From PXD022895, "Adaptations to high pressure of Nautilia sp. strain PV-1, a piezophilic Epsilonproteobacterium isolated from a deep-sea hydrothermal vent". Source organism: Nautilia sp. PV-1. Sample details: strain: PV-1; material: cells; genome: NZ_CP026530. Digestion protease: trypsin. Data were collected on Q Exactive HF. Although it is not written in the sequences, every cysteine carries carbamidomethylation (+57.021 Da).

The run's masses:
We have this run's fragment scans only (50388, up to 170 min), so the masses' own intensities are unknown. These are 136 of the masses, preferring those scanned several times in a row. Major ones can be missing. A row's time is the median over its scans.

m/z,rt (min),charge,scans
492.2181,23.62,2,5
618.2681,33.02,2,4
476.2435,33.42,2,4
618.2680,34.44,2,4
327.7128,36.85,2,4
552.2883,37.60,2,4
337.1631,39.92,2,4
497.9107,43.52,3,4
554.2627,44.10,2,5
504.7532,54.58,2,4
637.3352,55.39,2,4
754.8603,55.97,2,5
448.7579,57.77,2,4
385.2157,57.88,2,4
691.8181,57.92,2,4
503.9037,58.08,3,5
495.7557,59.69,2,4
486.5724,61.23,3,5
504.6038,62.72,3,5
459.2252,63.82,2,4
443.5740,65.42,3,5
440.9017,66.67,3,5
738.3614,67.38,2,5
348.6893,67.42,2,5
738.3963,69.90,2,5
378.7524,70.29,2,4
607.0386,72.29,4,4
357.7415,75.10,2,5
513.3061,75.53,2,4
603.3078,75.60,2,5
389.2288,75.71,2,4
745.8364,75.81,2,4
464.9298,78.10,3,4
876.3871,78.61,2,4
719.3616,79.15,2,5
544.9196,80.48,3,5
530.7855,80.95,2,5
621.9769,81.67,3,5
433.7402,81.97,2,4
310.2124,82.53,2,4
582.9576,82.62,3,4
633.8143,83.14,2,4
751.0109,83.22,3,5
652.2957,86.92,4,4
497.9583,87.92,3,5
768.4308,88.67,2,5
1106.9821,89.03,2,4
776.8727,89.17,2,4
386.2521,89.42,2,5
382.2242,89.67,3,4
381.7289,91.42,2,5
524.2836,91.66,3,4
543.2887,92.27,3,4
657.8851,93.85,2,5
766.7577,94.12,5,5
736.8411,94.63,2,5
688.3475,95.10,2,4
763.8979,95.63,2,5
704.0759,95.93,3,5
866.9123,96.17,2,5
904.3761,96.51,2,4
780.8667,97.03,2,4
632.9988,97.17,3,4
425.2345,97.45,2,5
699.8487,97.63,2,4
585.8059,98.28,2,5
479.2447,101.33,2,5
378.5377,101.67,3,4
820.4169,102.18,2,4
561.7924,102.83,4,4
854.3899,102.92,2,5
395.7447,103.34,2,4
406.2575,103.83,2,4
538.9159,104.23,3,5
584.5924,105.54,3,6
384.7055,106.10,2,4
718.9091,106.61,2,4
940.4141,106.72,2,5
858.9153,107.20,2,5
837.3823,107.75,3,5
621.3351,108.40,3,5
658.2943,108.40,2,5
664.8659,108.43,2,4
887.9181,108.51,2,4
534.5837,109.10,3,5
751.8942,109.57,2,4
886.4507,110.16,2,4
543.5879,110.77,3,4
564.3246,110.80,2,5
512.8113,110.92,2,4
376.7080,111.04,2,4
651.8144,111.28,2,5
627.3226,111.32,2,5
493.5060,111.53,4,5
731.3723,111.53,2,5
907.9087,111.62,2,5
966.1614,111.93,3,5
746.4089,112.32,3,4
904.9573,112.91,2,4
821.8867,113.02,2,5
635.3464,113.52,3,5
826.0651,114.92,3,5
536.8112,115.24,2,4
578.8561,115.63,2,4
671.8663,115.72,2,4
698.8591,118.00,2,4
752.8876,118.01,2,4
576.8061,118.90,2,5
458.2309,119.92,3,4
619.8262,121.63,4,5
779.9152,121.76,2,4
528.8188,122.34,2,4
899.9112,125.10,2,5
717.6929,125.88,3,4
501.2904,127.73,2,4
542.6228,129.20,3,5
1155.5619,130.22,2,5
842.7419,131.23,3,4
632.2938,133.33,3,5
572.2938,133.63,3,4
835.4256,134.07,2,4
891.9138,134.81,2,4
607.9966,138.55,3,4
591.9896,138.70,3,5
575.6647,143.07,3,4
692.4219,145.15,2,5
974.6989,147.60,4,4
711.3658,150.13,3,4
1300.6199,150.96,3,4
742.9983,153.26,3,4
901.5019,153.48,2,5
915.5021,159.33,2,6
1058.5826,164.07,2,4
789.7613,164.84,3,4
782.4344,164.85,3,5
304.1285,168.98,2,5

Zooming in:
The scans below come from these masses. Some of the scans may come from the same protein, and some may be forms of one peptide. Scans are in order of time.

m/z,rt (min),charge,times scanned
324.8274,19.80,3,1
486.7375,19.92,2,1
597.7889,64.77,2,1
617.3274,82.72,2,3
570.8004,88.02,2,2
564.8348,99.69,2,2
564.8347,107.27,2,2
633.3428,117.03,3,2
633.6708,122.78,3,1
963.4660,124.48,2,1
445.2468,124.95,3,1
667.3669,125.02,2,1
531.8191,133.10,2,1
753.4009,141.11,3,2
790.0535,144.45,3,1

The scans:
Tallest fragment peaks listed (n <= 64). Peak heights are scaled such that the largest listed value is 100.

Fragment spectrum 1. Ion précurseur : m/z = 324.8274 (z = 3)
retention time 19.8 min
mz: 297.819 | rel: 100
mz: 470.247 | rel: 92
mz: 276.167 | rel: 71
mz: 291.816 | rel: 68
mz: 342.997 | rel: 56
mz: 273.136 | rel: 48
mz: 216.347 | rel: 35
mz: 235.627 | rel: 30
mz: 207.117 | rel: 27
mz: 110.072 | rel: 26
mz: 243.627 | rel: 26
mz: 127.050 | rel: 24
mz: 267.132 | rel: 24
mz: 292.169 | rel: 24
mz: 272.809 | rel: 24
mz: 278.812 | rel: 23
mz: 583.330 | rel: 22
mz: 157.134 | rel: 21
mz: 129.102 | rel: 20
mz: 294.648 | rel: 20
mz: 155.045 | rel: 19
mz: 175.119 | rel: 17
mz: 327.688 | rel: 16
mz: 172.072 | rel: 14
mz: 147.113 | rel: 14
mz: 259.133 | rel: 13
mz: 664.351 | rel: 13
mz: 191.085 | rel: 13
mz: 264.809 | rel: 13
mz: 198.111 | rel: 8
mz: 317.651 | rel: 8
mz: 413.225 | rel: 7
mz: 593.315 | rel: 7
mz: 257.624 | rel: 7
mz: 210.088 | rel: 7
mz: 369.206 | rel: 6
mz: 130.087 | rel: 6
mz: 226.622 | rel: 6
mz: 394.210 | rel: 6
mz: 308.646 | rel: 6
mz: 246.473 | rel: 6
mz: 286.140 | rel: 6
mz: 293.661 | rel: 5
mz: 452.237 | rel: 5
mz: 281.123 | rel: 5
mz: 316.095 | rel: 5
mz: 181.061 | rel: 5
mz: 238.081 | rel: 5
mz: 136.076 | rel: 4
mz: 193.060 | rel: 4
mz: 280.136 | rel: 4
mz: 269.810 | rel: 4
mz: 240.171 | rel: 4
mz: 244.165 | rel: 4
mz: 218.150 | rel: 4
Assignment: GNM[Oxidation]AIGHTR
Chance of being right: 0.99
Source protein: Amidophosphoribosyltransferase (purF, B9L6C7, Nautilia profundicola)
Annotated peaks:
mz: 297.819 | rel: 100 | assignment: ?
mz: 470.247 | rel: 92 | assignment: y4
mz: 276.167 | rel: 71 | assignment: y2
mz: 291.816 | rel: 68 | assignment: ?
mz: 342.997 | rel: 56 | assignment: ?
mz: 273.136 | rel: 48 | assignment: ?
mz: 216.347 | rel: 35 | assignment: ?
mz: 235.627 | rel: 30 | assignment: y4++
mz: 207.117 | rel: 27 | assignment: y3++
mz: 110.072 | rel: 26 | assignment: imm. H
mz: 243.627 | rel: 26 | assignment: ?
mz: 127.050 | rel: 24 | assignment: ?
mz: 267.132 | rel: 24 | assignment: ?
mz: 292.169 | rel: 24 | assignment: y5++
mz: 272.809 | rel: 24 | assignment: ?
mz: 278.812 | rel: 23 | assignment: ?
mz: 583.330 | rel: 22 | assignment: y5
mz: 157.134 | rel: 21 | assignment: ?
mz: 129.102 | rel: 20 | assignment: ?
mz: 294.648 | rel: 20 | assignment: ?
mz: 155.045 | rel: 19 | assignment: b2-NH3
mz: 175.119 | rel: 17 | assignment: y1
mz: 327.688 | rel: 16 | assignment: y6++
mz: 172.072 | rel: 14 | assignment: b2
mz: 147.113 | rel: 14 | assignment: ?
mz: 259.133 | rel: 13 | assignment: ?
mz: 664.351 | rel: 13 | assignment: ?
mz: 191.085 | rel: 13 | assignment: ?
mz: 264.809 | rel: 13 | assignment: ?
mz: 198.111 | rel: 8 | assignment: y3-H2O++
mz: 317.651 | rel: 8 | assignment: ?
mz: 413.225 | rel: 7 | assignment: y3
mz: 593.315 | rel: 7 | assignment: ?
mz: 257.624 | rel: 7 | assignment: ?
mz: 210.088 | rel: 7 | assignment: ?
mz: 369.206 | rel: 6 | assignment: ?
mz: 130.087 | rel: 6 | assignment: ?
mz: 226.622 | rel: 6 | assignment: y4-H2O++
mz: 394.210 | rel: 6 | assignment: ?
mz: 308.646 | rel: 6 | assignment: ?
mz: 246.473 | rel: 6 | assignment: ?
mz: 286.140 | rel: 6 | assignment: ?
mz: 293.661 | rel: 5 | assignment: ?
mz: 452.237 | rel: 5 | assignment: y4-H2O
mz: 281.123 | rel: 5 | assignment: ?
mz: 316.095 | rel: 5 | assignment: ?
mz: 181.061 | rel: 5 | assignment: ?
mz: 238.081 | rel: 5 | assignment: ?
mz: 136.076 | rel: 4 | assignment: ?
mz: 193.060 | rel: 4 | assignment: ?
mz: 280.136 | rel: 4 | assignment: ?
mz: 269.810 | rel: 4 | assignment: ?
mz: 240.171 | rel: 4 | assignment: ?
mz: 244.165 | rel: 4 | assignment: ?
mz: 218.150 | rel: 4 | assignment: ?

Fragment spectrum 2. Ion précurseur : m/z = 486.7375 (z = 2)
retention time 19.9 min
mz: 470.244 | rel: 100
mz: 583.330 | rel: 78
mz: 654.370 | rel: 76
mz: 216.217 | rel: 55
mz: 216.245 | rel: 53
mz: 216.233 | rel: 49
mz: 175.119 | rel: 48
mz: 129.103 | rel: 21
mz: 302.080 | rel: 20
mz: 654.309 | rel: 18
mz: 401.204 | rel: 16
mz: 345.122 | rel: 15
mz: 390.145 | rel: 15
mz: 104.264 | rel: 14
Same neutral mass as scan 1, at another charge and at about the same time. Recurring here: that scan's y1, y4 and y5.
Assignment: GNM[Oxidation]AIGHTR
Chance of being right: 0.99
Source protein: Amidophosphoribosyltransferase (purF, B9L6C7, Nautilia profundicola)
Annotated peaks:
mz: 470.244 | rel: 100 | assignment: y4
mz: 583.330 | rel: 78 | assignment: y5
mz: 654.370 | rel: 76 | assignment: y6
mz: 216.217 | rel: 55 | assignment: ?
mz: 216.245 | rel: 53 | assignment: ?
mz: 216.233 | rel: 49 | assignment: ?
mz: 175.119 | rel: 48 | assignment: y1
mz: 129.103 | rel: 21 | assignment: ?
mz: 302.080 | rel: 20 | assignment: b3-NH3
mz: 654.309 | rel: 18 | assignment: ?
mz: 401.204 | rel: 16 | assignment: y7++
mz: 345.122 | rel: 15 | assignment: ?
mz: 390.145 | rel: 15 | assignment: b4
mz: 104.264 | rel: 14 | assignment: ?

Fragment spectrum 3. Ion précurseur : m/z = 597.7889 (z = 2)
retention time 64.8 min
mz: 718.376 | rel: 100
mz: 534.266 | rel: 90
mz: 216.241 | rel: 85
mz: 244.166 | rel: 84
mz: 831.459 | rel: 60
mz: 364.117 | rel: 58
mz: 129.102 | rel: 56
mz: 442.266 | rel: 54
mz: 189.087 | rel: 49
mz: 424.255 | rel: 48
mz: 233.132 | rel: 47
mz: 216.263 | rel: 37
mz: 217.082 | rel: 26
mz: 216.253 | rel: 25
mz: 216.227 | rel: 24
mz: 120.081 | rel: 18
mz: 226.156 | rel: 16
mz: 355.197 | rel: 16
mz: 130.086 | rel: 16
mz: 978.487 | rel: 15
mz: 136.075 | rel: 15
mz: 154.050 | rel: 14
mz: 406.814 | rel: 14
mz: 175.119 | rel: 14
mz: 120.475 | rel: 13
Assignment: SEM[Oxidation]IFEPTPK
Chance of being right: 0.99
Source protein: Amidophosphoribosyltransferase (purF, B9L6C7, Nautilia profundicola)
Annotated peaks:
mz: 718.376 | rel: 100 | assignment: y6
mz: 534.266 | rel: 90 | assignment: ?
mz: 216.241 | rel: 85 | assignment: ?
mz: 244.166 | rel: 84 | assignment: y2
mz: 831.459 | rel: 60 | assignment: y7
mz: 364.117 | rel: 58 | assignment: b3
mz: 129.102 | rel: 56 | assignment: y1-H2O
mz: 442.266 | rel: 54 | assignment: y4
mz: 189.087 | rel: 49 | assignment: a2
mz: 424.255 | rel: 48 | assignment: y4-H2O
mz: 233.132 | rel: 47 | assignment: ?
mz: 216.263 | rel: 37 | assignment: ?
mz: 217.082 | rel: 26 | assignment: b2
mz: 216.253 | rel: 25 | assignment: ?
mz: 216.227 | rel: 24 | assignment: ?
mz: 120.081 | rel: 18 | assignment: imm. F
mz: 226.156 | rel: 16 | assignment: y2-H2O
mz: 355.197 | rel: 16 | assignment: ?
mz: 130.086 | rel: 16 | assignment: y1-NH3
mz: 978.487 | rel: 15 | assignment: y8
mz: 136.075 | rel: 15 | assignment: ?
mz: 154.050 | rel: 14 | assignment: ?
mz: 406.814 | rel: 14 | assignment: ?
mz: 175.119 | rel: 14 | assignment: ?
mz: 120.475 | rel: 13 | assignment: ?

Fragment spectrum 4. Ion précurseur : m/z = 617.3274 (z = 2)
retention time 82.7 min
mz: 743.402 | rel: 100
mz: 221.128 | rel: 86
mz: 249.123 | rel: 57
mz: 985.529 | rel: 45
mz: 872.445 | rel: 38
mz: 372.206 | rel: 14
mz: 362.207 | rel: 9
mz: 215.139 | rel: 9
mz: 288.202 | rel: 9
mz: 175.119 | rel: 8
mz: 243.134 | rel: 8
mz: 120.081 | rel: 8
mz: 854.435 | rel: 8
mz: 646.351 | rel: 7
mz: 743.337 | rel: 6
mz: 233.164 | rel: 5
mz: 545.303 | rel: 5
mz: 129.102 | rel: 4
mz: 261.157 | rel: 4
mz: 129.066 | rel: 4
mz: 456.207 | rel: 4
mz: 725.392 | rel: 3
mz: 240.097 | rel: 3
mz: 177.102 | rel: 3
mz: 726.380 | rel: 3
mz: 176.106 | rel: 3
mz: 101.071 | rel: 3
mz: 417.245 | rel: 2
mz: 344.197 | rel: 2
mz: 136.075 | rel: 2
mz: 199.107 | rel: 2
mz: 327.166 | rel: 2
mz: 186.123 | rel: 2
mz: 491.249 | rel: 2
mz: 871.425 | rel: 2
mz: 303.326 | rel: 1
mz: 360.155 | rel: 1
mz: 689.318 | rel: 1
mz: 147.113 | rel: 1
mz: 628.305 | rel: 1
Assignment: TFIEPTQEIR
Chance of being right: 0.99
Source protein: Amidophosphoribosyltransferase (purF, B9L6C7, Nautilia profundicola)
Annotated peaks:
mz: 743.402 | rel: 100 | assignment: y6
mz: 221.128 | rel: 86 | assignment: a2
mz: 249.123 | rel: 57 | assignment: b2
mz: 985.529 | rel: 45 | assignment: y8
mz: 872.445 | rel: 38 | assignment: y7
mz: 372.206 | rel: 14 | assignment: y6++
mz: 362.207 | rel: 9 | assignment: b3
mz: 215.139 | rel: 9 | assignment: internal-IE-CO
mz: 288.202 | rel: 9 | assignment: y2
mz: 175.119 | rel: 8 | assignment: y1
mz: 243.134 | rel: 8 | assignment: internal-IE
mz: 120.081 | rel: 8 | assignment: imm. F
mz: 854.435 | rel: 8 | assignment: y7-H2O
mz: 646.351 | rel: 7 | assignment: y5
mz: 743.337 | rel: 6 | assignment: ?
mz: 233.164 | rel: 5 | assignment: internal-FI-CO
mz: 545.303 | rel: 5 | assignment: y4
mz: 129.102 | rel: 4 | assignment: ?
mz: 261.157 | rel: 4 | assignment: internal-FI
mz: 129.066 | rel: 4 | assignment: ?
mz: 456.207 | rel: 4 | assignment: internal-EPTQ
mz: 725.392 | rel: 3 | assignment: y6-H2O
mz: 240.097 | rel: 3 | assignment: ?
mz: 177.102 | rel: 3 | assignment: ?
mz: 726.380 | rel: 3 | assignment: y6-NH3
mz: 176.106 | rel: 3 | assignment: ?
mz: 101.071 | rel: 3 | assignment: imm. Q
mz: 417.245 | rel: 2 | assignment: y3
mz: 344.197 | rel: 2 | assignment: b3-H2O
mz: 136.075 | rel: 2 | assignment: ?
mz: 199.107 | rel: 2 | assignment: internal-PT
mz: 327.166 | rel: 2 | assignment: internal-PTQ
mz: 186.123 | rel: 2 | assignment: ?
mz: 491.249 | rel: 2 | assignment: b4
mz: 871.425 | rel: 2 | assignment: ?
mz: 303.326 | rel: 1 | assignment: ?
mz: 360.155 | rel: 1 | assignment: ?
mz: 689.318 | rel: 1 | assignment: ?
mz: 147.113 | rel: 1 | assignment: ?
mz: 628.305 | rel: 1 | assignment: ?

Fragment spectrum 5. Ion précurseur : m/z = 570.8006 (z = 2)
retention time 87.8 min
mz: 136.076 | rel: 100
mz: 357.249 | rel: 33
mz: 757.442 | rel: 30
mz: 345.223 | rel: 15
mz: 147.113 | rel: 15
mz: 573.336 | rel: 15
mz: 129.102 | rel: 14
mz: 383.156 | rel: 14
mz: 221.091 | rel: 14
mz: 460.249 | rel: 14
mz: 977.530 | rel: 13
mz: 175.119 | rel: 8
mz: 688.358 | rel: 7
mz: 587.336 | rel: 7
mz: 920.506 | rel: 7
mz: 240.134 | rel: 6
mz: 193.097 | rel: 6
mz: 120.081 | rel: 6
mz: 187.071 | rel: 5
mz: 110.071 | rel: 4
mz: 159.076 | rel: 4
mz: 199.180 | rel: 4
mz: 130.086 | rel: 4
Assignment: YGYGLTEPLK
Chance of being right: 0.99
Source protein: Flagellar assembly factor FliW (fliW, B9L9C8, Nautilia profundicola)
Annotated peaks:
mz: 136.076 | rel: 100 | assignment: imm. Y
mz: 357.249 | rel: 33 | assignment: y3
mz: 757.442 | rel: 30 | assignment: y7
mz: 345.223 | rel: 15 | assignment: ?
mz: 147.113 | rel: 15 | assignment: y1
mz: 573.336 | rel: 15 | assignment: ?
mz: 129.102 | rel: 14 | assignment: y1-H2O
mz: 383.156 | rel: 14 | assignment: ?
mz: 221.091 | rel: 14 | assignment: b2
mz: 460.249 | rel: 14 | assignment: ?
mz: 977.530 | rel: 13 | assignment: y9
mz: 175.119 | rel: 8 | assignment: ?
mz: 688.358 | rel: 7 | assignment: ?
mz: 587.336 | rel: 7 | assignment: y5
mz: 920.506 | rel: 7 | assignment: y8
mz: 240.134 | rel: 6 | assignment: ?
mz: 193.097 | rel: 6 | assignment: a2
mz: 120.081 | rel: 6 | assignment: ?
mz: 187.071 | rel: 5 | assignment: ?
mz: 110.071 | rel: 4 | assignment: ?
mz: 159.076 | rel: 4 | assignment: ?
mz: 199.180 | rel: 4 | assignment: ?
mz: 130.086 | rel: 4 | assignment: y1-NH3

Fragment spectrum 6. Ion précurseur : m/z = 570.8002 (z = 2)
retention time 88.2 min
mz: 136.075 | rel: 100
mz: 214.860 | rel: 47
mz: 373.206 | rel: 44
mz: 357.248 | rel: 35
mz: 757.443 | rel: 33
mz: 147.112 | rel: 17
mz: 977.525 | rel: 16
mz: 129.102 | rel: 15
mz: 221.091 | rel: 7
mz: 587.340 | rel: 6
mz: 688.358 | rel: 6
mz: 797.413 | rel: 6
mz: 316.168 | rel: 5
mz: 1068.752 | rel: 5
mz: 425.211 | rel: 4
Same precursor as scan 5 and at about the same time. The peaks in common include that scan's b2, y1, y3, y5, y7 and y9.
Assignment: YGYGLTEPLK
Chance of being right: 0.99
Source protein: Flagellar assembly factor FliW (fliW, B9L9C8, Nautilia profundicola)
Annotated peaks:
mz: 136.075 | rel: 100 | assignment: imm. Y
mz: 214.860 | rel: 47 | assignment: ?
mz: 373.206 | rel: 44 | assignment: ?
mz: 357.248 | rel: 35 | assignment: y3
mz: 757.443 | rel: 33 | assignment: y7
mz: 147.112 | rel: 17 | assignment: y1
mz: 977.525 | rel: 16 | assignment: y9
mz: 129.102 | rel: 15 | assignment: y1-H2O
mz: 221.091 | rel: 7 | assignment: b2
mz: 587.340 | rel: 6 | assignment: y5
mz: 688.358 | rel: 6 | assignment: ?
mz: 797.413 | rel: 6 | assignment: ?
mz: 316.168 | rel: 5 | assignment: ?
mz: 1068.752 | rel: 5 | assignment: ?
mz: 425.211 | rel: 4 | assignment: ?

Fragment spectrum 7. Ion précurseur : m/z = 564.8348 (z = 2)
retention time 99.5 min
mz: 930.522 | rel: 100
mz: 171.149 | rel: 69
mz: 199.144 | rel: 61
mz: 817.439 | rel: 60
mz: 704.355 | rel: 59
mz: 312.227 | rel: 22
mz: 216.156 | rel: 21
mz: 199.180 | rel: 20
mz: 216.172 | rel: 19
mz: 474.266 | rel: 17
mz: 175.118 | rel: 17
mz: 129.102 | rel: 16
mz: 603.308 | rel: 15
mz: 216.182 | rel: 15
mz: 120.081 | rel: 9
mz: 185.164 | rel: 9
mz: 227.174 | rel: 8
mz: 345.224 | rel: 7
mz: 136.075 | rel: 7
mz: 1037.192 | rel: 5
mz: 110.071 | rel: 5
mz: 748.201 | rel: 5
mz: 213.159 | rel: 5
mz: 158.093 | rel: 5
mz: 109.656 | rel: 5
Assignment: LVVIDDSIVR
Chance of being right: 0.90
Source protein: Amidophosphoribosyltransferase (purF, B9L6C7, Nautilia profundicola)
Annotated peaks:
mz: 930.522 | rel: 100 | assignment: ?
mz: 171.149 | rel: 69 | assignment: ?
mz: 199.144 | rel: 61 | assignment: ?
mz: 817.439 | rel: 60 | assignment: y7
mz: 704.355 | rel: 59 | assignment: y6
mz: 312.227 | rel: 22 | assignment: b3
mz: 216.156 | rel: 21 | assignment: ?
mz: 199.180 | rel: 20 | assignment: ?
mz: 216.172 | rel: 19 | assignment: ?
mz: 474.266 | rel: 17 | assignment: ?
mz: 175.118 | rel: 17 | assignment: y1
mz: 129.102 | rel: 16 | assignment: ?
mz: 603.308 | rel: 15 | assignment: ?
mz: 216.182 | rel: 15 | assignment: ?
mz: 120.081 | rel: 9 | assignment: ?
mz: 185.164 | rel: 9 | assignment: a2
mz: 227.174 | rel: 8 | assignment: ?
mz: 345.224 | rel: 7 | assignment: ?
mz: 136.075 | rel: 7 | assignment: ?
mz: 1037.192 | rel: 5 | assignment: ?
mz: 110.071 | rel: 5 | assignment: ?
mz: 748.201 | rel: 5 | assignment: ?
mz: 213.159 | rel: 5 | assignment: b2
mz: 158.093 | rel: 5 | assignment: y1-NH3
mz: 109.656 | rel: 5 | assignment: ?

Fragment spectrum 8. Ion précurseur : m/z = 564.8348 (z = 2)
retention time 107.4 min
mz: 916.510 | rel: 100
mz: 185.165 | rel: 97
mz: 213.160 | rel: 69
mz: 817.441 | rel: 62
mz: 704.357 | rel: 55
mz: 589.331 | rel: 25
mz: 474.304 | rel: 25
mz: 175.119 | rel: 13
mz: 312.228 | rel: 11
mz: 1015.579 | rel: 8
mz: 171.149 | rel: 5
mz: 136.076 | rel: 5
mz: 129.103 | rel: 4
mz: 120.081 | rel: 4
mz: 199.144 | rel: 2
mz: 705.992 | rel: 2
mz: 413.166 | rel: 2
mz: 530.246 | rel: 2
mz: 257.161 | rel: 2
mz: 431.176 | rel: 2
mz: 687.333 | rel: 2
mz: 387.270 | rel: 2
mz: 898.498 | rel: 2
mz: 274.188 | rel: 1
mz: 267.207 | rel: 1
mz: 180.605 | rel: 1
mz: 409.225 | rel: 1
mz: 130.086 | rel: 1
The same precursor as scan 7, but 8 min later. The peaks in common include scan 7's b2, b3, y1, y6 and y7.
Assignment: LVVIDDSIVR
Chance of being right: 0.99
Source protein: Amidophosphoribosyltransferase (purF, B9L6C7, Nautilia profundicola)
Annotated peaks:
mz: 916.510 | rel: 100 | assignment: y8
mz: 185.165 | rel: 97 | assignment: a2
mz: 213.160 | rel: 69 | assignment: b2
mz: 817.441 | rel: 62 | assignment: y7
mz: 704.357 | rel: 55 | assignment: y6
mz: 589.331 | rel: 25 | assignment: y5
mz: 474.304 | rel: 25 | assignment: y4
mz: 175.119 | rel: 13 | assignment: y1
mz: 312.228 | rel: 11 | assignment: b3
mz: 1015.579 | rel: 8 | assignment: y9
mz: 171.149 | rel: 5 | assignment: internal-VV-CO
mz: 136.076 | rel: 5 | assignment: ?
mz: 129.103 | rel: 4 | assignment: ?
mz: 120.081 | rel: 4 | assignment: ?
mz: 199.144 | rel: 2 | assignment: internal-VV
mz: 705.992 | rel: 2 | assignment: ?
mz: 413.166 | rel: 2 | assignment: ?
mz: 530.246 | rel: 2 | assignment: ?
mz: 257.161 | rel: 2 | assignment: y2-NH3
mz: 431.176 | rel: 2 | assignment: internal-IDDS
mz: 687.333 | rel: 2 | assignment: y6-NH3
mz: 387.270 | rel: 2 | assignment: y3
mz: 898.498 | rel: 2 | assignment: y8-H2O
mz: 274.188 | rel: 1 | assignment: y2
mz: 267.207 | rel: 1 | assignment: ?
mz: 180.605 | rel: 1 | assignment: ?
mz: 409.225 | rel: 1 | assignment: y7++
mz: 130.086 | rel: 1 | assignment: ?

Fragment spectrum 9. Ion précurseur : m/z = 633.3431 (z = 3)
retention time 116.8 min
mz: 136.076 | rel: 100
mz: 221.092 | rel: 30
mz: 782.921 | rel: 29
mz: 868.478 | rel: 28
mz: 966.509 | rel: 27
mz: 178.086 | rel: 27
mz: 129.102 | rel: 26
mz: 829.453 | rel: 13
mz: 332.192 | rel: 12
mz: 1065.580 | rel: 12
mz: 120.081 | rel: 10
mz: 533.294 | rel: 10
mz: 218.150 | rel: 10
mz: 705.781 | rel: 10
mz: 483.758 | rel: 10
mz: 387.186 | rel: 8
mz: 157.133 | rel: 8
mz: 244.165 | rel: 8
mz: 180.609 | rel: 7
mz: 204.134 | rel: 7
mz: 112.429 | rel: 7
Assignment: YGLGEISIVHNGNLVNAK
Chance of being right: 0.90
Source protein: Amidophosphoribosyltransferase (purF, B9L6C7, Nautilia profundicola)
Annotated peaks:
mz: 136.076 | rel: 100 | assignment: imm. Y
mz: 221.092 | rel: 30 | assignment: b2
mz: 782.921 | rel: 29 | assignment: y15++
mz: 868.478 | rel: 28 | assignment: ?
mz: 966.509 | rel: 27 | assignment: y9
mz: 178.086 | rel: 27 | assignment: ?
mz: 129.102 | rel: 26 | assignment: y1-H2O
mz: 829.453 | rel: 13 | assignment: y8
mz: 332.192 | rel: 12 | assignment: y3
mz: 1065.580 | rel: 12 | assignment: y10
mz: 120.081 | rel: 10 | assignment: ?
mz: 533.294 | rel: 10 | assignment: y10++
mz: 218.150 | rel: 10 | assignment: y2
mz: 705.781 | rel: 10 | assignment: ?
mz: 483.758 | rel: 10 | assignment: y9++
mz: 387.186 | rel: 8 | assignment: internal-GEIS
mz: 157.133 | rel: 8 | assignment: ?
mz: 244.165 | rel: 8 | assignment: ?
mz: 180.609 | rel: 7 | assignment: ?
mz: 204.134 | rel: 7 | assignment: ?
mz: 112.429 | rel: 7 | assignment: ?

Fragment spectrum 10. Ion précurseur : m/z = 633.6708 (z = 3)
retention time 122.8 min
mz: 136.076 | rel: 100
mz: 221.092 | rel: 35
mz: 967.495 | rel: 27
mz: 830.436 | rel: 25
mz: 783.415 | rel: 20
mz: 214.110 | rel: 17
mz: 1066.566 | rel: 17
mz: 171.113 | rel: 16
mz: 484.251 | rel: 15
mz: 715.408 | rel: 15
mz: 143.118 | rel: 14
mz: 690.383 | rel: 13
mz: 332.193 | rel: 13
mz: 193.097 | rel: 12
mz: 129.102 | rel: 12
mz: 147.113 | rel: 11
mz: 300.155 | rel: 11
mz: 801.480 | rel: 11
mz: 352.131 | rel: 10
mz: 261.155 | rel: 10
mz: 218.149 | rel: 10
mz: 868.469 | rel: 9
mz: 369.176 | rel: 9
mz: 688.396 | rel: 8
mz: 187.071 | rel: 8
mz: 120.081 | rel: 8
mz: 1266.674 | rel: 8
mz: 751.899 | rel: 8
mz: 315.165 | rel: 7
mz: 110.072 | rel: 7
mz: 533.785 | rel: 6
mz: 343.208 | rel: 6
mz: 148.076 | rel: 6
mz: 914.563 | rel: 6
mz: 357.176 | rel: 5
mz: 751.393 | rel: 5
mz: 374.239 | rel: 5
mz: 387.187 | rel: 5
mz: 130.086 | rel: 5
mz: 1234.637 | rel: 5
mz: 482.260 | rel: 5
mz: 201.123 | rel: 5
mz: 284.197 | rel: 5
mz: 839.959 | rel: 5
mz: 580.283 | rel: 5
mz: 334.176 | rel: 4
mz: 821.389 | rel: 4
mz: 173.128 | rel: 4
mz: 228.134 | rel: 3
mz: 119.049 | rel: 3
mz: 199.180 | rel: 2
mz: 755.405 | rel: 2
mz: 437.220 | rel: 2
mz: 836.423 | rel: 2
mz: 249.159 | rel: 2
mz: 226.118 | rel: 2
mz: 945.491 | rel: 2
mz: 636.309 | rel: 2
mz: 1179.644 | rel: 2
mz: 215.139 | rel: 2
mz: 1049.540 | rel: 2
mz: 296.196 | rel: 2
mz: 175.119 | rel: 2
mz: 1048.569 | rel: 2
Relative to scan 9, this peptide measures about 0.98 Da heavier. Shared peaks include that scan's b2, y2 and y3. Moved by the same mass, divided by the ion's charge: scan 9's y8 to 830.436, y9 to 967.495, y9++ to 484.251, y10 to 1066.566, y10++ to 533.785.
Assignment: YGLGEISIVHN[Deamidated]GNLVNAK
Chance of being right: 0.98
Source protein: Amidophosphoribosyltransferase (purF, B9L6C7, Nautilia profundicola)
Annotated peaks:
mz: 136.076 | rel: 100 | assignment: imm. Y
mz: 221.092 | rel: 35 | assignment: b2
mz: 967.495 | rel: 27 | assignment: y9
mz: 830.436 | rel: 25 | assignment: y8
mz: 783.415 | rel: 20 | assignment: y15++
mz: 214.110 | rel: 17 | assignment: ?
mz: 1066.566 | rel: 17 | assignment: y10
mz: 171.113 | rel: 16 | assignment: internal-GL
mz: 484.251 | rel: 15 | assignment: y9++
mz: 715.408 | rel: 15 | assignment: y7
mz: 143.118 | rel: 14 | assignment: internal-GL-CO
mz: 690.383 | rel: 13 | assignment: y13++
mz: 332.193 | rel: 13 | assignment: y3
mz: 193.097 | rel: 12 | assignment: a2
mz: 129.102 | rel: 12 | assignment: y1-H2O
mz: 147.113 | rel: 11 | assignment: y1
mz: 300.155 | rel: 11 | assignment: internal-LGE
mz: 801.480 | rel: 11 | assignment: ?
mz: 352.131 | rel: 10 | assignment: ?
mz: 261.155 | rel: 10 | assignment: ?
mz: 218.149 | rel: 10 | assignment: y2
mz: 868.469 | rel: 9 | assignment: y17++
mz: 369.176 | rel: 9 | assignment: ?
mz: 688.396 | rel: 8 | assignment: ?
mz: 187.071 | rel: 8 | assignment: internal-GE
mz: 120.081 | rel: 8 | assignment: ?
mz: 1266.674 | rel: 8 | assignment: y12
mz: 751.899 | rel: 8 | assignment: ?
mz: 315.165 | rel: 7 | assignment: y3-NH3
mz: 110.072 | rel: 7 | assignment: imm. H
mz: 533.785 | rel: 6 | assignment: y10++
mz: 343.208 | rel: 6 | assignment: ?
mz: 148.076 | rel: 6 | assignment: ?
mz: 914.563 | rel: 6 | assignment: ?
mz: 357.176 | rel: 5 | assignment: internal-GLGE
mz: 751.393 | rel: 5 | assignment: ?
mz: 374.239 | rel: 5 | assignment: ?
mz: 387.187 | rel: 5 | assignment: internal-GEIS
mz: 130.086 | rel: 5 | assignment: y1-NH3
mz: 1234.637 | rel: 5 | assignment: ?
mz: 482.260 | rel: 5 | assignment: ?
mz: 201.123 | rel: 5 | assignment: y2-NH3
mz: 284.197 | rel: 5 | assignment: ?
mz: 839.959 | rel: 5 | assignment: y16++
mz: 580.283 | rel: 5 | assignment: ?
mz: 334.176 | rel: 4 | assignment: b3
mz: 821.389 | rel: 4 | assignment: ?
mz: 173.128 | rel: 4 | assignment: ?
mz: 228.134 | rel: 3 | assignment: internal-NL
mz: 119.049 | rel: 3 | assignment: ?
mz: 199.180 | rel: 2 | assignment: ?
mz: 755.405 | rel: 2 | assignment: ?
mz: 437.220 | rel: 2 | assignment: ?
mz: 836.423 | rel: 2 | assignment: ?
mz: 249.159 | rel: 2 | assignment: ?
mz: 226.118 | rel: 2 | assignment: ?
mz: 945.491 | rel: 2 | assignment: ?
mz: 636.309 | rel: 2 | assignment: ?
mz: 1179.644 | rel: 2 | assignment: y11
mz: 215.139 | rel: 2 | assignment: ?
mz: 1049.540 | rel: 2 | assignment: y10-NH3
mz: 296.196 | rel: 2 | assignment: ?
mz: 175.119 | rel: 2 | assignment: ?
mz: 1048.569 | rel: 2 | assignment: ?

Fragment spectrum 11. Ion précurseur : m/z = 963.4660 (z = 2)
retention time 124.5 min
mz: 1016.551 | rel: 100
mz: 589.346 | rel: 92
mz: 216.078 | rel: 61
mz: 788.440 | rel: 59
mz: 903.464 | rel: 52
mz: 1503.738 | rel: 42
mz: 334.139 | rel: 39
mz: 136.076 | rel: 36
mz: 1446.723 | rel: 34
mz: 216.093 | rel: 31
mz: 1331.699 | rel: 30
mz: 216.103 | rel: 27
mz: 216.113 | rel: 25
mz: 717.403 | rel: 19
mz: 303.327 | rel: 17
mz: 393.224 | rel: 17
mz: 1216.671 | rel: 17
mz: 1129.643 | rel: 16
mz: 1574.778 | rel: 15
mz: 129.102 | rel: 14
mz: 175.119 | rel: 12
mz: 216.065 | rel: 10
Assignment: YSTAGDDSILDAQPVFAR
Chance of being right: 0.99
Source protein: Amidophosphoribosyltransferase (purF, B9L6C7, Nautilia profundicola)
Annotated peaks:
mz: 1016.551 | rel: 100 | assignment: y9
mz: 589.346 | rel: 92 | assignment: y5
mz: 216.078 | rel: 61 | assignment: ?
mz: 788.440 | rel: 59 | assignment: y7
mz: 903.464 | rel: 52 | assignment: y8
mz: 1503.738 | rel: 42 | assignment: y14
mz: 334.139 | rel: 39 | assignment: b3-H2O
mz: 136.076 | rel: 36 | assignment: imm. Y
mz: 1446.723 | rel: 34 | assignment: y13
mz: 216.093 | rel: 31 | assignment: ?
mz: 1331.699 | rel: 30 | assignment: y12
mz: 216.103 | rel: 27 | assignment: ?
mz: 216.113 | rel: 25 | assignment: ?
mz: 717.403 | rel: 19 | assignment: y6
mz: 303.327 | rel: 17 | assignment: ?
mz: 393.224 | rel: 17 | assignment: y3
mz: 1216.671 | rel: 17 | assignment: y11
mz: 1129.643 | rel: 16 | assignment: y10
mz: 1574.778 | rel: 15 | assignment: y15
mz: 129.102 | rel: 14 | assignment: ?
mz: 175.119 | rel: 12 | assignment: y1
mz: 216.065 | rel: 10 | assignment: ?

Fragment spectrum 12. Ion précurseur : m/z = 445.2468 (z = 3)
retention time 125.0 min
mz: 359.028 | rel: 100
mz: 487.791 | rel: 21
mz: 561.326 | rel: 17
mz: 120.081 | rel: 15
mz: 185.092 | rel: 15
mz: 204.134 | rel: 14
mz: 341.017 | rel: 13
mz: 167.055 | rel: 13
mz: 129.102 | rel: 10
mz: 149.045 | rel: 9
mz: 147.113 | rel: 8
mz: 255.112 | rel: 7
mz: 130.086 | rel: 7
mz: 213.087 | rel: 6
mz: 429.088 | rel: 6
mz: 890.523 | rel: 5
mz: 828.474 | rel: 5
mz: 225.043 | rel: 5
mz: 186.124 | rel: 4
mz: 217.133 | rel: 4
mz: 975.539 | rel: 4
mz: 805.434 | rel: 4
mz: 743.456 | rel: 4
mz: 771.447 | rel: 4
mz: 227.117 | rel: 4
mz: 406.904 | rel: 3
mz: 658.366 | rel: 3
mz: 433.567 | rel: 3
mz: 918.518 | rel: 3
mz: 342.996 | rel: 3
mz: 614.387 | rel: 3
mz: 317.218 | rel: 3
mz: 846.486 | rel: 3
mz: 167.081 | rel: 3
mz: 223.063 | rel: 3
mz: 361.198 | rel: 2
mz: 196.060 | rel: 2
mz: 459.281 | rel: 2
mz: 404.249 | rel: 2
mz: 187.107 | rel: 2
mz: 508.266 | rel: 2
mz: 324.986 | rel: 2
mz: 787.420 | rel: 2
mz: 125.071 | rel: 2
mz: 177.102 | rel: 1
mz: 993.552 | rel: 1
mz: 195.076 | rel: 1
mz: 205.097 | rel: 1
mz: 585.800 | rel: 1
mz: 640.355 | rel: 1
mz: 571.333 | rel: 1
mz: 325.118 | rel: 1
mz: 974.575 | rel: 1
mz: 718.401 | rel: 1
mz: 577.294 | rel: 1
Assignment: DPFGFRPLSLGK
Chance of being right: 0.99
Source protein: Amidophosphoribosyltransferase (purF, B9L6C7, Nautilia profundicola)
Annotated peaks:
mz: 359.028 | rel: 100 | assignment: ?
mz: 487.791 | rel: 21 | assignment: y9++
mz: 561.326 | rel: 17 | assignment: y10++
mz: 120.081 | rel: 15 | assignment: imm. F
mz: 185.092 | rel: 15 | assignment: a2
mz: 204.134 | rel: 14 | assignment: y2
mz: 341.017 | rel: 13 | assignment: ?
mz: 167.055 | rel: 13 | assignment: ?
mz: 129.102 | rel: 10 | assignment: y1-H2O
mz: 149.045 | rel: 9 | assignment: ?
mz: 147.113 | rel: 8 | assignment: y1
mz: 255.112 | rel: 7 | assignment: ?
mz: 130.086 | rel: 7 | assignment: y1-NH3
mz: 213.087 | rel: 6 | assignment: b2
mz: 429.088 | rel: 6 | assignment: ?
mz: 890.523 | rel: 5 | assignment: ?
mz: 828.474 | rel: 5 | assignment: ?
mz: 225.043 | rel: 5 | assignment: ?
mz: 186.124 | rel: 4 | assignment: y2-H2O
mz: 217.133 | rel: 4 | assignment: ?
mz: 975.539 | rel: 4 | assignment: ?
mz: 805.434 | rel: 4 | assignment: ?
mz: 743.456 | rel: 4 | assignment: ?
mz: 771.447 | rel: 4 | assignment: ?
mz: 227.117 | rel: 4 | assignment: ?
mz: 406.904 | rel: 3 | assignment: y11+++
mz: 658.366 | rel: 3 | assignment: ?
mz: 433.567 | rel: 3 | assignment: ?
mz: 918.518 | rel: 3 | assignment: ?
mz: 342.996 | rel: 3 | assignment: ?
mz: 614.387 | rel: 3 | assignment: y6
mz: 317.218 | rel: 3 | assignment: y3
mz: 846.486 | rel: 3 | assignment: ?
mz: 167.081 | rel: 3 | assignment: ?
mz: 223.063 | rel: 3 | assignment: ?
mz: 361.198 | rel: 2 | assignment: internal-GFR
mz: 196.060 | rel: 2 | assignment: ?
mz: 459.281 | rel: 2 | assignment: y8++
mz: 404.249 | rel: 2 | assignment: y4
mz: 187.107 | rel: 2 | assignment: y2-NH3
mz: 508.266 | rel: 2 | assignment: internal-FGFR
mz: 324.986 | rel: 2 | assignment: ?
mz: 787.420 | rel: 2 | assignment: ?
mz: 125.071 | rel: 2 | assignment: ?
mz: 177.102 | rel: 1 | assignment: ?
mz: 993.552 | rel: 1 | assignment: ?
mz: 195.076 | rel: 1 | assignment: b2-H2O
mz: 205.097 | rel: 1 | assignment: ?
mz: 585.800 | rel: 1 | assignment: b11-NH3++
mz: 640.355 | rel: 1 | assignment: ?
mz: 571.333 | rel: 1 | assignment: ?
mz: 325.118 | rel: 1 | assignment: ?
mz: 974.575 | rel: 1 | assignment: y9
mz: 718.401 | rel: 1 | assignment: ?
mz: 577.294 | rel: 1 | assignment: ?

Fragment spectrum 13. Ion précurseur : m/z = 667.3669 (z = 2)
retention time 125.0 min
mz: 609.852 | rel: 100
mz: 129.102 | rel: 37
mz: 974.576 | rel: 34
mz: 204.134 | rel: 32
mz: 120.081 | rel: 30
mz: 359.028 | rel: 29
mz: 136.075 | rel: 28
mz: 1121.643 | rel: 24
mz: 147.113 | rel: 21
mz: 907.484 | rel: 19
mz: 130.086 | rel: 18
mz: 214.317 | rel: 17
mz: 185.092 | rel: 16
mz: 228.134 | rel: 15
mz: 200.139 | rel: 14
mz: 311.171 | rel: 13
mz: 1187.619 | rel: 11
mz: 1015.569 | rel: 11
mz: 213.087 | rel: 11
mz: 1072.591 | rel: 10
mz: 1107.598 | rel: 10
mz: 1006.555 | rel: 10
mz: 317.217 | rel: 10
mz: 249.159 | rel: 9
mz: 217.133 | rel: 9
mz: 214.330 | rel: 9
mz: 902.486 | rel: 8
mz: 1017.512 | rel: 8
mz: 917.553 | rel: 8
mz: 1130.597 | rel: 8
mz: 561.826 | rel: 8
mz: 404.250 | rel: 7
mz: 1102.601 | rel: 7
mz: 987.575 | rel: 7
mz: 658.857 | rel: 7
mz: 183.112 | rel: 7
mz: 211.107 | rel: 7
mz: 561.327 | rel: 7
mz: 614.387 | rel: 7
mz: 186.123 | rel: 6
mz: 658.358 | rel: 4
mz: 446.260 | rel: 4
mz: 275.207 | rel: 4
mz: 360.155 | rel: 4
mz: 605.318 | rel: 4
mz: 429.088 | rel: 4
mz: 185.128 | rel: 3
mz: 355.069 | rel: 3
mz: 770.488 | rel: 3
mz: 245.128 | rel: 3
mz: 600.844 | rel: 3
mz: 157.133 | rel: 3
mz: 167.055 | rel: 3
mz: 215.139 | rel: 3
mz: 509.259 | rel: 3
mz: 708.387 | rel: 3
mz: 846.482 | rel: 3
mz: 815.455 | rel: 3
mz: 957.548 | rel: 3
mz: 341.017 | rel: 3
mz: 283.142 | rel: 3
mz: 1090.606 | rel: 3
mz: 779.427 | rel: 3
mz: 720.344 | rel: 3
The same neutral mass as scan 12, at another charge and at about the same time. The peaks in common include scan 12's b2, y1, y2, y3, y4, y6, y9 and y10++.
Assignment: DPFGFRPLSLGK
Chance of being right: 0.99
Source protein: Amidophosphoribosyltransferase (purF, B9L6C7, Nautilia profundicola)
Annotated peaks:
mz: 609.852 | rel: 100 | assignment: y11++
mz: 129.102 | rel: 37 | assignment: y1-H2O
mz: 974.576 | rel: 34 | assignment: y9
mz: 204.134 | rel: 32 | assignment: y2
mz: 120.081 | rel: 30 | assignment: imm. F
mz: 359.028 | rel: 29 | assignment: ?
mz: 136.075 | rel: 28 | assignment: ?
mz: 1121.643 | rel: 24 | assignment: y10
mz: 147.113 | rel: 21 | assignment: y1
mz: 907.484 | rel: 19 | assignment: ?
mz: 130.086 | rel: 18 | assignment: y1-NH3
mz: 214.317 | rel: 17 | assignment: ?
mz: 185.092 | rel: 16 | assignment: a2
mz: 228.134 | rel: 15 | assignment: ?
mz: 200.139 | rel: 14 | assignment: ?
mz: 311.171 | rel: 13 | assignment: ?
mz: 1187.619 | rel: 11 | assignment: b11
mz: 1015.569 | rel: 11 | assignment: ?
mz: 213.087 | rel: 11 | assignment: b2
mz: 1072.591 | rel: 10 | assignment: ?
mz: 1107.598 | rel: 10 | assignment: ?
mz: 1006.555 | rel: 10 | assignment: ?
mz: 317.217 | rel: 10 | assignment: y3
mz: 249.159 | rel: 9 | assignment: ?
mz: 217.133 | rel: 9 | assignment: internal-PF-CO
mz: 214.330 | rel: 9 | assignment: ?
mz: 902.486 | rel: 8 | assignment: ?
mz: 1017.512 | rel: 8 | assignment: b9
mz: 917.553 | rel: 8 | assignment: y8
mz: 1130.597 | rel: 8 | assignment: b10
mz: 561.826 | rel: 8 | assignment: y10++ iso1
mz: 404.250 | rel: 7 | assignment: y4
mz: 1102.601 | rel: 7 | assignment: a10
mz: 987.575 | rel: 7 | assignment: ?
mz: 658.857 | rel: 7 | assignment: precursor-NH3++
mz: 183.112 | rel: 7 | assignment: ?
mz: 211.107 | rel: 7 | assignment: ?
mz: 561.327 | rel: 7 | assignment: y10++
mz: 614.387 | rel: 7 | assignment: y6
mz: 186.123 | rel: 6 | assignment: y2-H2O
mz: 658.358 | rel: 4 | assignment: precursor-H2O++
mz: 446.260 | rel: 4 | assignment: ?
mz: 275.207 | rel: 4 | assignment: ?
mz: 360.155 | rel: 4 | assignment: b3
mz: 605.318 | rel: 4 | assignment: internal-PFGFR
mz: 429.088 | rel: 4 | assignment: ?
mz: 185.128 | rel: 3 | assignment: ?
mz: 355.069 | rel: 3 | assignment: ?
mz: 770.488 | rel: 3 | assignment: y7
mz: 245.128 | rel: 3 | assignment: internal-PF
mz: 600.844 | rel: 3 | assignment: y11-H2O++
mz: 157.133 | rel: 3 | assignment: ?
mz: 167.055 | rel: 3 | assignment: ?
mz: 215.139 | rel: 3 | assignment: ?
mz: 509.259 | rel: 3 | assignment: b9++
mz: 708.387 | rel: 3 | assignment: ?
mz: 846.482 | rel: 3 | assignment: ?
mz: 815.455 | rel: 3 | assignment: ?
mz: 957.548 | rel: 3 | assignment: y9-NH3
mz: 341.017 | rel: 3 | assignment: ?
mz: 283.142 | rel: 3 | assignment: ?
mz: 1090.606 | rel: 3 | assignment: ?
mz: 779.427 | rel: 3 | assignment: ?
mz: 720.344 | rel: 3 | assignment: b6

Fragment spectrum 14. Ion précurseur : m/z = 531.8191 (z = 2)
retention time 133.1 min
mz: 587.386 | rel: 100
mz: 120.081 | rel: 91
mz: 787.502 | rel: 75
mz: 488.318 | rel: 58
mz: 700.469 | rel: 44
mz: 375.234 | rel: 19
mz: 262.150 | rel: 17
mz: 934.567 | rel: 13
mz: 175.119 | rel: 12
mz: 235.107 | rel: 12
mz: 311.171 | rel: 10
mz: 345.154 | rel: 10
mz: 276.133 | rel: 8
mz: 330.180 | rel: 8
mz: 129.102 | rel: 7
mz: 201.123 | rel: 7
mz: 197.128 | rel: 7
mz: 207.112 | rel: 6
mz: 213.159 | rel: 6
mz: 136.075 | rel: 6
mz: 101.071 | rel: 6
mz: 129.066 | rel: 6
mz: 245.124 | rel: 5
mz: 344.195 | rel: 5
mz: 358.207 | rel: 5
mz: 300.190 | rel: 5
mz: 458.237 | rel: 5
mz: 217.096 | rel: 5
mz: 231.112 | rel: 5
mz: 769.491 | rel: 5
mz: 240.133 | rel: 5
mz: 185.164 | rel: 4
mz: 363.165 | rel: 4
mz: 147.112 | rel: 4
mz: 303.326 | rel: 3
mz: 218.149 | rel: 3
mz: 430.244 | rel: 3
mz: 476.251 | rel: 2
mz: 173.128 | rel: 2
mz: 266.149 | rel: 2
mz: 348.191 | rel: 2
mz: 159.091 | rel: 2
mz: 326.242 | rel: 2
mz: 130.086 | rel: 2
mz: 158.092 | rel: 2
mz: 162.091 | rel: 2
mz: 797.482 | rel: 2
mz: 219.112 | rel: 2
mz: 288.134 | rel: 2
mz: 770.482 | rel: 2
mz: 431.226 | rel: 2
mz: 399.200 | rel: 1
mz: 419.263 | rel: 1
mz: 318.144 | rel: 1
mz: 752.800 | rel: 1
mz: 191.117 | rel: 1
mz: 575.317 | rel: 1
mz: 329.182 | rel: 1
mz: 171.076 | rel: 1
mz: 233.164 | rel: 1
Assignment: GAFSLVILSR
Chance of being right: 0.99
Source protein: Amidophosphoribosyltransferase (purF, B9L6C7, Nautilia profundicola)
Annotated peaks:
mz: 587.386 | rel: 100 | assignment: y5
mz: 120.081 | rel: 91 | assignment: imm. F
mz: 787.502 | rel: 75 | assignment: y7
mz: 488.318 | rel: 58 | assignment: y4
mz: 700.469 | rel: 44 | assignment: y6
mz: 375.234 | rel: 19 | assignment: y3
mz: 262.150 | rel: 17 | assignment: y2
mz: 934.567 | rel: 13 | assignment: y8
mz: 175.119 | rel: 12 | assignment: y1
mz: 235.107 | rel: 12 | assignment: internal-FS
mz: 311.171 | rel: 10 | assignment: ?
mz: 345.154 | rel: 10 | assignment: b4-H2O
mz: 276.133 | rel: 8 | assignment: b3
mz: 330.180 | rel: 8 | assignment: internal-FSL-H2O
mz: 129.102 | rel: 7 | assignment: ?
mz: 201.123 | rel: 7 | assignment: internal-SL
mz: 197.128 | rel: 7 | assignment: ?
mz: 207.112 | rel: 6 | assignment: internal-FS-CO
mz: 213.159 | rel: 6 | assignment: internal-LV
mz: 136.075 | rel: 6 | assignment: ?
mz: 101.071 | rel: 6 | assignment: a2
mz: 129.066 | rel: 6 | assignment: b2
mz: 245.124 | rel: 5 | assignment: y2-NH3
mz: 344.195 | rel: 5 | assignment: ?
mz: 358.207 | rel: 5 | assignment: y3-NH3
mz: 300.190 | rel: 5 | assignment: internal-SLV
mz: 458.237 | rel: 5 | assignment: b5-H2O
mz: 217.096 | rel: 5 | assignment: internal-FS-H2O
mz: 231.112 | rel: 5 | assignment: ?
mz: 769.491 | rel: 5 | assignment: y7-H2O
mz: 240.133 | rel: 5 | assignment: ?
mz: 185.164 | rel: 4 | assignment: internal-LV-CO
mz: 363.165 | rel: 4 | assignment: b4
mz: 147.112 | rel: 4 | assignment: ?
mz: 303.326 | rel: 3 | assignment: ?
mz: 218.149 | rel: 3 | assignment: ?
mz: 430.244 | rel: 3 | assignment: ?
mz: 476.251 | rel: 2 | assignment: b5
mz: 173.128 | rel: 2 | assignment: internal-SL-CO
mz: 266.149 | rel: 2 | assignment: ?
mz: 348.191 | rel: 2 | assignment: internal-FSL
mz: 159.091 | rel: 2 | assignment: ?
mz: 326.242 | rel: 2 | assignment: internal-LVI
mz: 130.086 | rel: 2 | assignment: ?
mz: 158.092 | rel: 2 | assignment: y1-NH3
mz: 162.091 | rel: 2 | assignment: ?
mz: 797.482 | rel: 2 | assignment: ?
mz: 219.112 | rel: 2 | assignment: internal-AF
mz: 288.134 | rel: 2 | assignment: ?
mz: 770.482 | rel: 2 | assignment: y7-NH3
mz: 431.226 | rel: 2 | assignment: ?
mz: 399.200 | rel: 1 | assignment: ?
mz: 419.263 | rel: 1 | assignment: ?
mz: 318.144 | rel: 1 | assignment: ?
mz: 752.800 | rel: 1 | assignment: ?
mz: 191.117 | rel: 1 | assignment: internal-AF-CO
mz: 575.317 | rel: 1 | assignment: b6
mz: 329.182 | rel: 1 | assignment: ?
mz: 171.076 | rel: 1 | assignment: ?
mz: 233.164 | rel: 1 | assignment: ?

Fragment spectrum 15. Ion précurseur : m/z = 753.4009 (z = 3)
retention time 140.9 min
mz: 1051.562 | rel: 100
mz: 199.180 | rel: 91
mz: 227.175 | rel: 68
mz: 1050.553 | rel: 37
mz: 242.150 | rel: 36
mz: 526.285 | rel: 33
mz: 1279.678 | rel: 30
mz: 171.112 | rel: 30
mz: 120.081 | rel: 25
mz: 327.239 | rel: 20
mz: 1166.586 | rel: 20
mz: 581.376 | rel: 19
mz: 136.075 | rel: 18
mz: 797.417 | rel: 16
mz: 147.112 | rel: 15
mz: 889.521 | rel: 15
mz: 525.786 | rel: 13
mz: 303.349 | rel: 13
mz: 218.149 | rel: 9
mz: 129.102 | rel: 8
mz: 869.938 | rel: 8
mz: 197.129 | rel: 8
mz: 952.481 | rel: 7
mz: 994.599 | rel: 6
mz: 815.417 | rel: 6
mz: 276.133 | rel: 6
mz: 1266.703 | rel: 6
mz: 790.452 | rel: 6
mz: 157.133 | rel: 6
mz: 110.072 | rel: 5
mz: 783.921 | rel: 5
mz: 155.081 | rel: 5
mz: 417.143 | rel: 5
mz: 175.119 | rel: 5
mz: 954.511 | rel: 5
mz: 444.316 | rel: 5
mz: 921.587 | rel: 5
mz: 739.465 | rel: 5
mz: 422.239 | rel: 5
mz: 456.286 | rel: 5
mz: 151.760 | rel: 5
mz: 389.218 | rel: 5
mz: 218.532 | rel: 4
Assignment: IGAIFQTNM[Oxidation]DTENLIHLIAK
Chance of being right: 0.90
Source protein: Amidophosphoribosyltransferase (purF, B9L6C7, Nautilia profundicola)
Annotated peaks:
mz: 1051.562 | rel: 100 | assignment: ?
mz: 199.180 | rel: 91 | assignment: ?
mz: 227.175 | rel: 68 | assignment: ?
mz: 1050.553 | rel: 37 | assignment: ?
mz: 242.150 | rel: 36 | assignment: b3
mz: 526.285 | rel: 33 | assignment: ?
mz: 1279.678 | rel: 30 | assignment: ?
mz: 171.112 | rel: 30 | assignment: b2
mz: 120.081 | rel: 25 | assignment: imm. F
mz: 327.239 | rel: 20 | assignment: ?
mz: 1166.586 | rel: 20 | assignment: ?
mz: 581.376 | rel: 19 | assignment: y5
mz: 136.075 | rel: 18 | assignment: ?
mz: 797.417 | rel: 16 | assignment: ?
mz: 147.112 | rel: 15 | assignment: y1
mz: 889.521 | rel: 15 | assignment: ?
mz: 525.786 | rel: 13 | assignment: ?
mz: 303.349 | rel: 13 | assignment: ?
mz: 218.149 | rel: 9 | assignment: y2
mz: 129.102 | rel: 8 | assignment: y1-H2O
mz: 869.938 | rel: 8 | assignment: y15-H2O++
mz: 197.129 | rel: 8 | assignment: ?
mz: 952.481 | rel: 7 | assignment: y16++
mz: 994.599 | rel: 6 | assignment: ?
mz: 815.417 | rel: 6 | assignment: ?
mz: 276.133 | rel: 6 | assignment: ?
mz: 1266.703 | rel: 6 | assignment: y11
mz: 790.452 | rel: 6 | assignment: ?
mz: 157.133 | rel: 6 | assignment: ?
mz: 110.072 | rel: 5 | assignment: imm. H
mz: 783.921 | rel: 5 | assignment: ?
mz: 155.081 | rel: 5 | assignment: ?
mz: 417.143 | rel: 5 | assignment: ?
mz: 175.119 | rel: 5 | assignment: ?
mz: 954.511 | rel: 5 | assignment: ?
mz: 444.316 | rel: 5 | assignment: y4
mz: 921.587 | rel: 5 | assignment: y8
mz: 739.465 | rel: 5 | assignment: ?
mz: 422.239 | rel: 5 | assignment: ?
mz: 456.286 | rel: 5 | assignment: ?
mz: 151.760 | rel: 5 | assignment: ?
mz: 389.218 | rel: 5 | assignment: internal-IFQ
mz: 218.532 | rel: 4 | assignment: ?

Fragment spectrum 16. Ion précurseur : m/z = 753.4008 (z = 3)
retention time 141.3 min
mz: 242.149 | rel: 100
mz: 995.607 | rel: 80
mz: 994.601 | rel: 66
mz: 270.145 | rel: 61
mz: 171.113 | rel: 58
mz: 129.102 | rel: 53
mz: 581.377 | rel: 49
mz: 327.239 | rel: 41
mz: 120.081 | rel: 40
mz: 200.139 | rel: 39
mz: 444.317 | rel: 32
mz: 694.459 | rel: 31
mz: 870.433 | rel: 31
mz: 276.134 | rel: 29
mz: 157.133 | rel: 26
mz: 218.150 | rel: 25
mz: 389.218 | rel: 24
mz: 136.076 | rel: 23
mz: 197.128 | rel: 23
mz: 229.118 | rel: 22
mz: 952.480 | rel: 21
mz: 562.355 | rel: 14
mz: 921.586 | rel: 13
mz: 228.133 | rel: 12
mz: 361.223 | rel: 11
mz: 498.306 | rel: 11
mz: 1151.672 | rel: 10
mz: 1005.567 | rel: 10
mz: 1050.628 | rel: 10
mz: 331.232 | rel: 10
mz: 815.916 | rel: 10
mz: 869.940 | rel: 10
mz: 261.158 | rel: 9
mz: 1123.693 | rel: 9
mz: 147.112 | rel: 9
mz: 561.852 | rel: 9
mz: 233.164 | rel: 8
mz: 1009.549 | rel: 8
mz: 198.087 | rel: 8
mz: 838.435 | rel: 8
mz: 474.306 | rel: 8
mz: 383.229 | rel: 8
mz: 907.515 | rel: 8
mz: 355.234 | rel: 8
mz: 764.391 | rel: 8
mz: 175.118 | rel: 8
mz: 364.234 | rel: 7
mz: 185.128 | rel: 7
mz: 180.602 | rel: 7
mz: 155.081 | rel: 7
Same precursor as scan 15 and at about the same time. Shared peaks include that scan's b2, b3, y1, y2, y4, y5, y8 and y16++.
Assignment: IGAIFQTNM[Oxidation]DTENLIHLIAK
Chance of being right: 0.99
Source protein: Amidophosphoribosyltransferase (purF, B9L6C7, Nautilia profundicola)
Annotated peaks:
mz: 242.149 | rel: 100 | assignment: b3
mz: 995.607 | rel: 80 | assignment: ?
mz: 994.601 | rel: 66 | assignment: ?
mz: 270.145 | rel: 61 | assignment: ?
mz: 171.113 | rel: 58 | assignment: b2
mz: 129.102 | rel: 53 | assignment: y1-H2O
mz: 581.377 | rel: 49 | assignment: y5
mz: 327.239 | rel: 41 | assignment: a4
mz: 120.081 | rel: 40 | assignment: imm. F
mz: 200.139 | rel: 39 | assignment: y2-H2O
mz: 444.317 | rel: 32 | assignment: y4
mz: 694.459 | rel: 31 | assignment: y6
mz: 870.433 | rel: 31 | assignment: y15-NH3++
mz: 276.134 | rel: 29 | assignment: internal-FQ
mz: 157.133 | rel: 26 | assignment: internal-AI-CO
mz: 218.150 | rel: 25 | assignment: y2
mz: 389.218 | rel: 24 | assignment: internal-IFQ
mz: 136.076 | rel: 23 | assignment: ?
mz: 197.128 | rel: 23 | assignment: ?
mz: 229.118 | rel: 22 | assignment: ?
mz: 952.480 | rel: 21 | assignment: y16++
mz: 562.355 | rel: 14 | assignment: ?
mz: 921.586 | rel: 13 | assignment: y8
mz: 228.133 | rel: 12 | assignment: internal-NL
mz: 361.223 | rel: 11 | assignment: ?
mz: 498.306 | rel: 11 | assignment: ?
mz: 1151.672 | rel: 10 | assignment: y10
mz: 1005.567 | rel: 10 | assignment: ?
mz: 1050.628 | rel: 10 | assignment: y9
mz: 331.232 | rel: 10 | assignment: y3
mz: 815.916 | rel: 10 | assignment: ?
mz: 869.940 | rel: 10 | assignment: y15-H2O++
mz: 261.158 | rel: 9 | assignment: internal-IF
mz: 1123.693 | rel: 9 | assignment: ?
mz: 147.112 | rel: 9 | assignment: y1
mz: 561.852 | rel: 9 | assignment: ?
mz: 233.164 | rel: 8 | assignment: internal-IF-CO
mz: 1009.549 | rel: 8 | assignment: ?
mz: 198.087 | rel: 8 | assignment: ?
mz: 838.435 | rel: 8 | assignment: ?
mz: 474.306 | rel: 8 | assignment: ?
mz: 383.229 | rel: 8 | assignment: ?
mz: 907.515 | rel: 8 | assignment: ?
mz: 355.234 | rel: 8 | assignment: b4
mz: 764.391 | rel: 8 | assignment: y13++
mz: 175.118 | rel: 8 | assignment: ?
mz: 364.234 | rel: 7 | assignment: internal-LIH
mz: 185.128 | rel: 7 | assignment: internal-AI
mz: 180.602 | rel: 7 | assignment: ?
mz: 155.081 | rel: 7 | assignment: ?

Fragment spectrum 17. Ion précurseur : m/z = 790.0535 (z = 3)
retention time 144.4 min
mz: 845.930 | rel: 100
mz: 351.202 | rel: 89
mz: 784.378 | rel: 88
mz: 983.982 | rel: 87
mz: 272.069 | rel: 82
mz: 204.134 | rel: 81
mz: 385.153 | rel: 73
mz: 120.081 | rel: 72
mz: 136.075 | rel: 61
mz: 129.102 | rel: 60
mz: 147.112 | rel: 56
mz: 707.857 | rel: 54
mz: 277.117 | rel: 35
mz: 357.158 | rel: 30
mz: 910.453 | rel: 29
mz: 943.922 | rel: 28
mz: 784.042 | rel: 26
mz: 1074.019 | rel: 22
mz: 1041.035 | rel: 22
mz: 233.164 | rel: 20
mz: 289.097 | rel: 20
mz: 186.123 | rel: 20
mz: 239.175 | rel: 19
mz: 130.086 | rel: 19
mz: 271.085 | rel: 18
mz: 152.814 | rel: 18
Assignment: QCIFEYIYFARPD[Methyl]SNVFGK
Chance of being right: 0.25
Could also be: QCIFEYIYFAR[Methyl]PDSNVFGK (0.15)
The site of the modification is ambiguous.
Source protein: Amidophosphoribosyltransferase (purF, B9L6C7, Nautilia profundicola), if the peptide is right
Annotated peaks (best match):
mz: 845.930 | rel: 100 | assignment: y14++
mz: 351.202 | rel: 89 | assignment: y3
mz: 784.378 | rel: 88 | assignment: precursor-NH3+++
mz: 983.982 | rel: 87 | assignment: y16++
mz: 272.069 | rel: 82 | assignment: b2-NH3
mz: 204.134 | rel: 81 | assignment: y2
mz: 385.153 | rel: 73 | assignment: b3-NH3
mz: 120.081 | rel: 72 | assignment: imm. F
mz: 136.075 | rel: 61 | assignment: imm. Y
mz: 129.102 | rel: 60 | assignment: y1-H2O
mz: 147.112 | rel: 56 | assignment: y1
mz: 707.857 | rel: 54 | assignment: y12++
mz: 277.117 | rel: 35 | assignment: internal-FE
mz: 357.158 | rel: 30 | assignment: ?
mz: 910.453 | rel: 29 | assignment: y15++
mz: 943.922 | rel: 28 | assignment: ?
mz: 784.042 | rel: 26 | assignment: precursor-H2O+++
mz: 1074.019 | rel: 22 | assignment: ?
mz: 1041.035 | rel: 22 | assignment: ?
mz: 233.164 | rel: 20 | assignment: ?
mz: 289.097 | rel: 20 | assignment: b2
mz: 186.123 | rel: 20 | assignment: y2-H2O
mz: 239.175 | rel: 19 | assignment: ?
mz: 130.086 | rel: 19 | assignment: y1-NH3
mz: 271.085 | rel: 18 | assignment: b2-H2O
mz: 152.814 | rel: 18 | assignment: ?

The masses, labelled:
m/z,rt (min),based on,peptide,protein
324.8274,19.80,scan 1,GNM[Oxidation]AIGHTR,purF
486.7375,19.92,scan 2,GNM[Oxidation]AIGHTR,purF
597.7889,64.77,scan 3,SEM[Oxidation]IFEPTPK,purF
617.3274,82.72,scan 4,TFIEPTQEIR,purF
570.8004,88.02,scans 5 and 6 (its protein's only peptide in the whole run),YGYGLTEPLK,fliW (rests on one peptide)
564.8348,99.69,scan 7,LVVIDDSIVR,purF
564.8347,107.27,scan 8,LVVIDDSIVR,purF
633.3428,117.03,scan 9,YGLGEISIVHNGNLVNAK,purF
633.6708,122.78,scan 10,YGLGEISIVHN[Deamidated]GNLVNAK,purF
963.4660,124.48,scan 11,YSTAGDDSILDAQPVFAR,purF
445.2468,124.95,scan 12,DPFGFRPLSLGK,purF
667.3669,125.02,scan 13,DPFGFRPLSLGK,purF
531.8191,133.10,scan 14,GAFSLVILSR,purF
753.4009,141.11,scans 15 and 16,IGAIFQTNM[Oxidation]DTENLIHLIAK,purF
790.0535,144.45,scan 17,QCIFEYIYFARPD[Methyl]SNVFGK (only a guess),"purF, if the peptide is right"

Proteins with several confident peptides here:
- Scans 1, 2, 3, 4, 7, 8, 9, 10, 11, 12, 13, 14, 15 and 16: 9 peptides of Amidophosphoribosyltransferase (purF, B9L6C7, Nautilia profundicola). These scans cover residues 65-109, 118-137, 157-166, 174-185, 226-235, 313-322 and 342-351 of its 445 residues. Scan 17 may belong here too.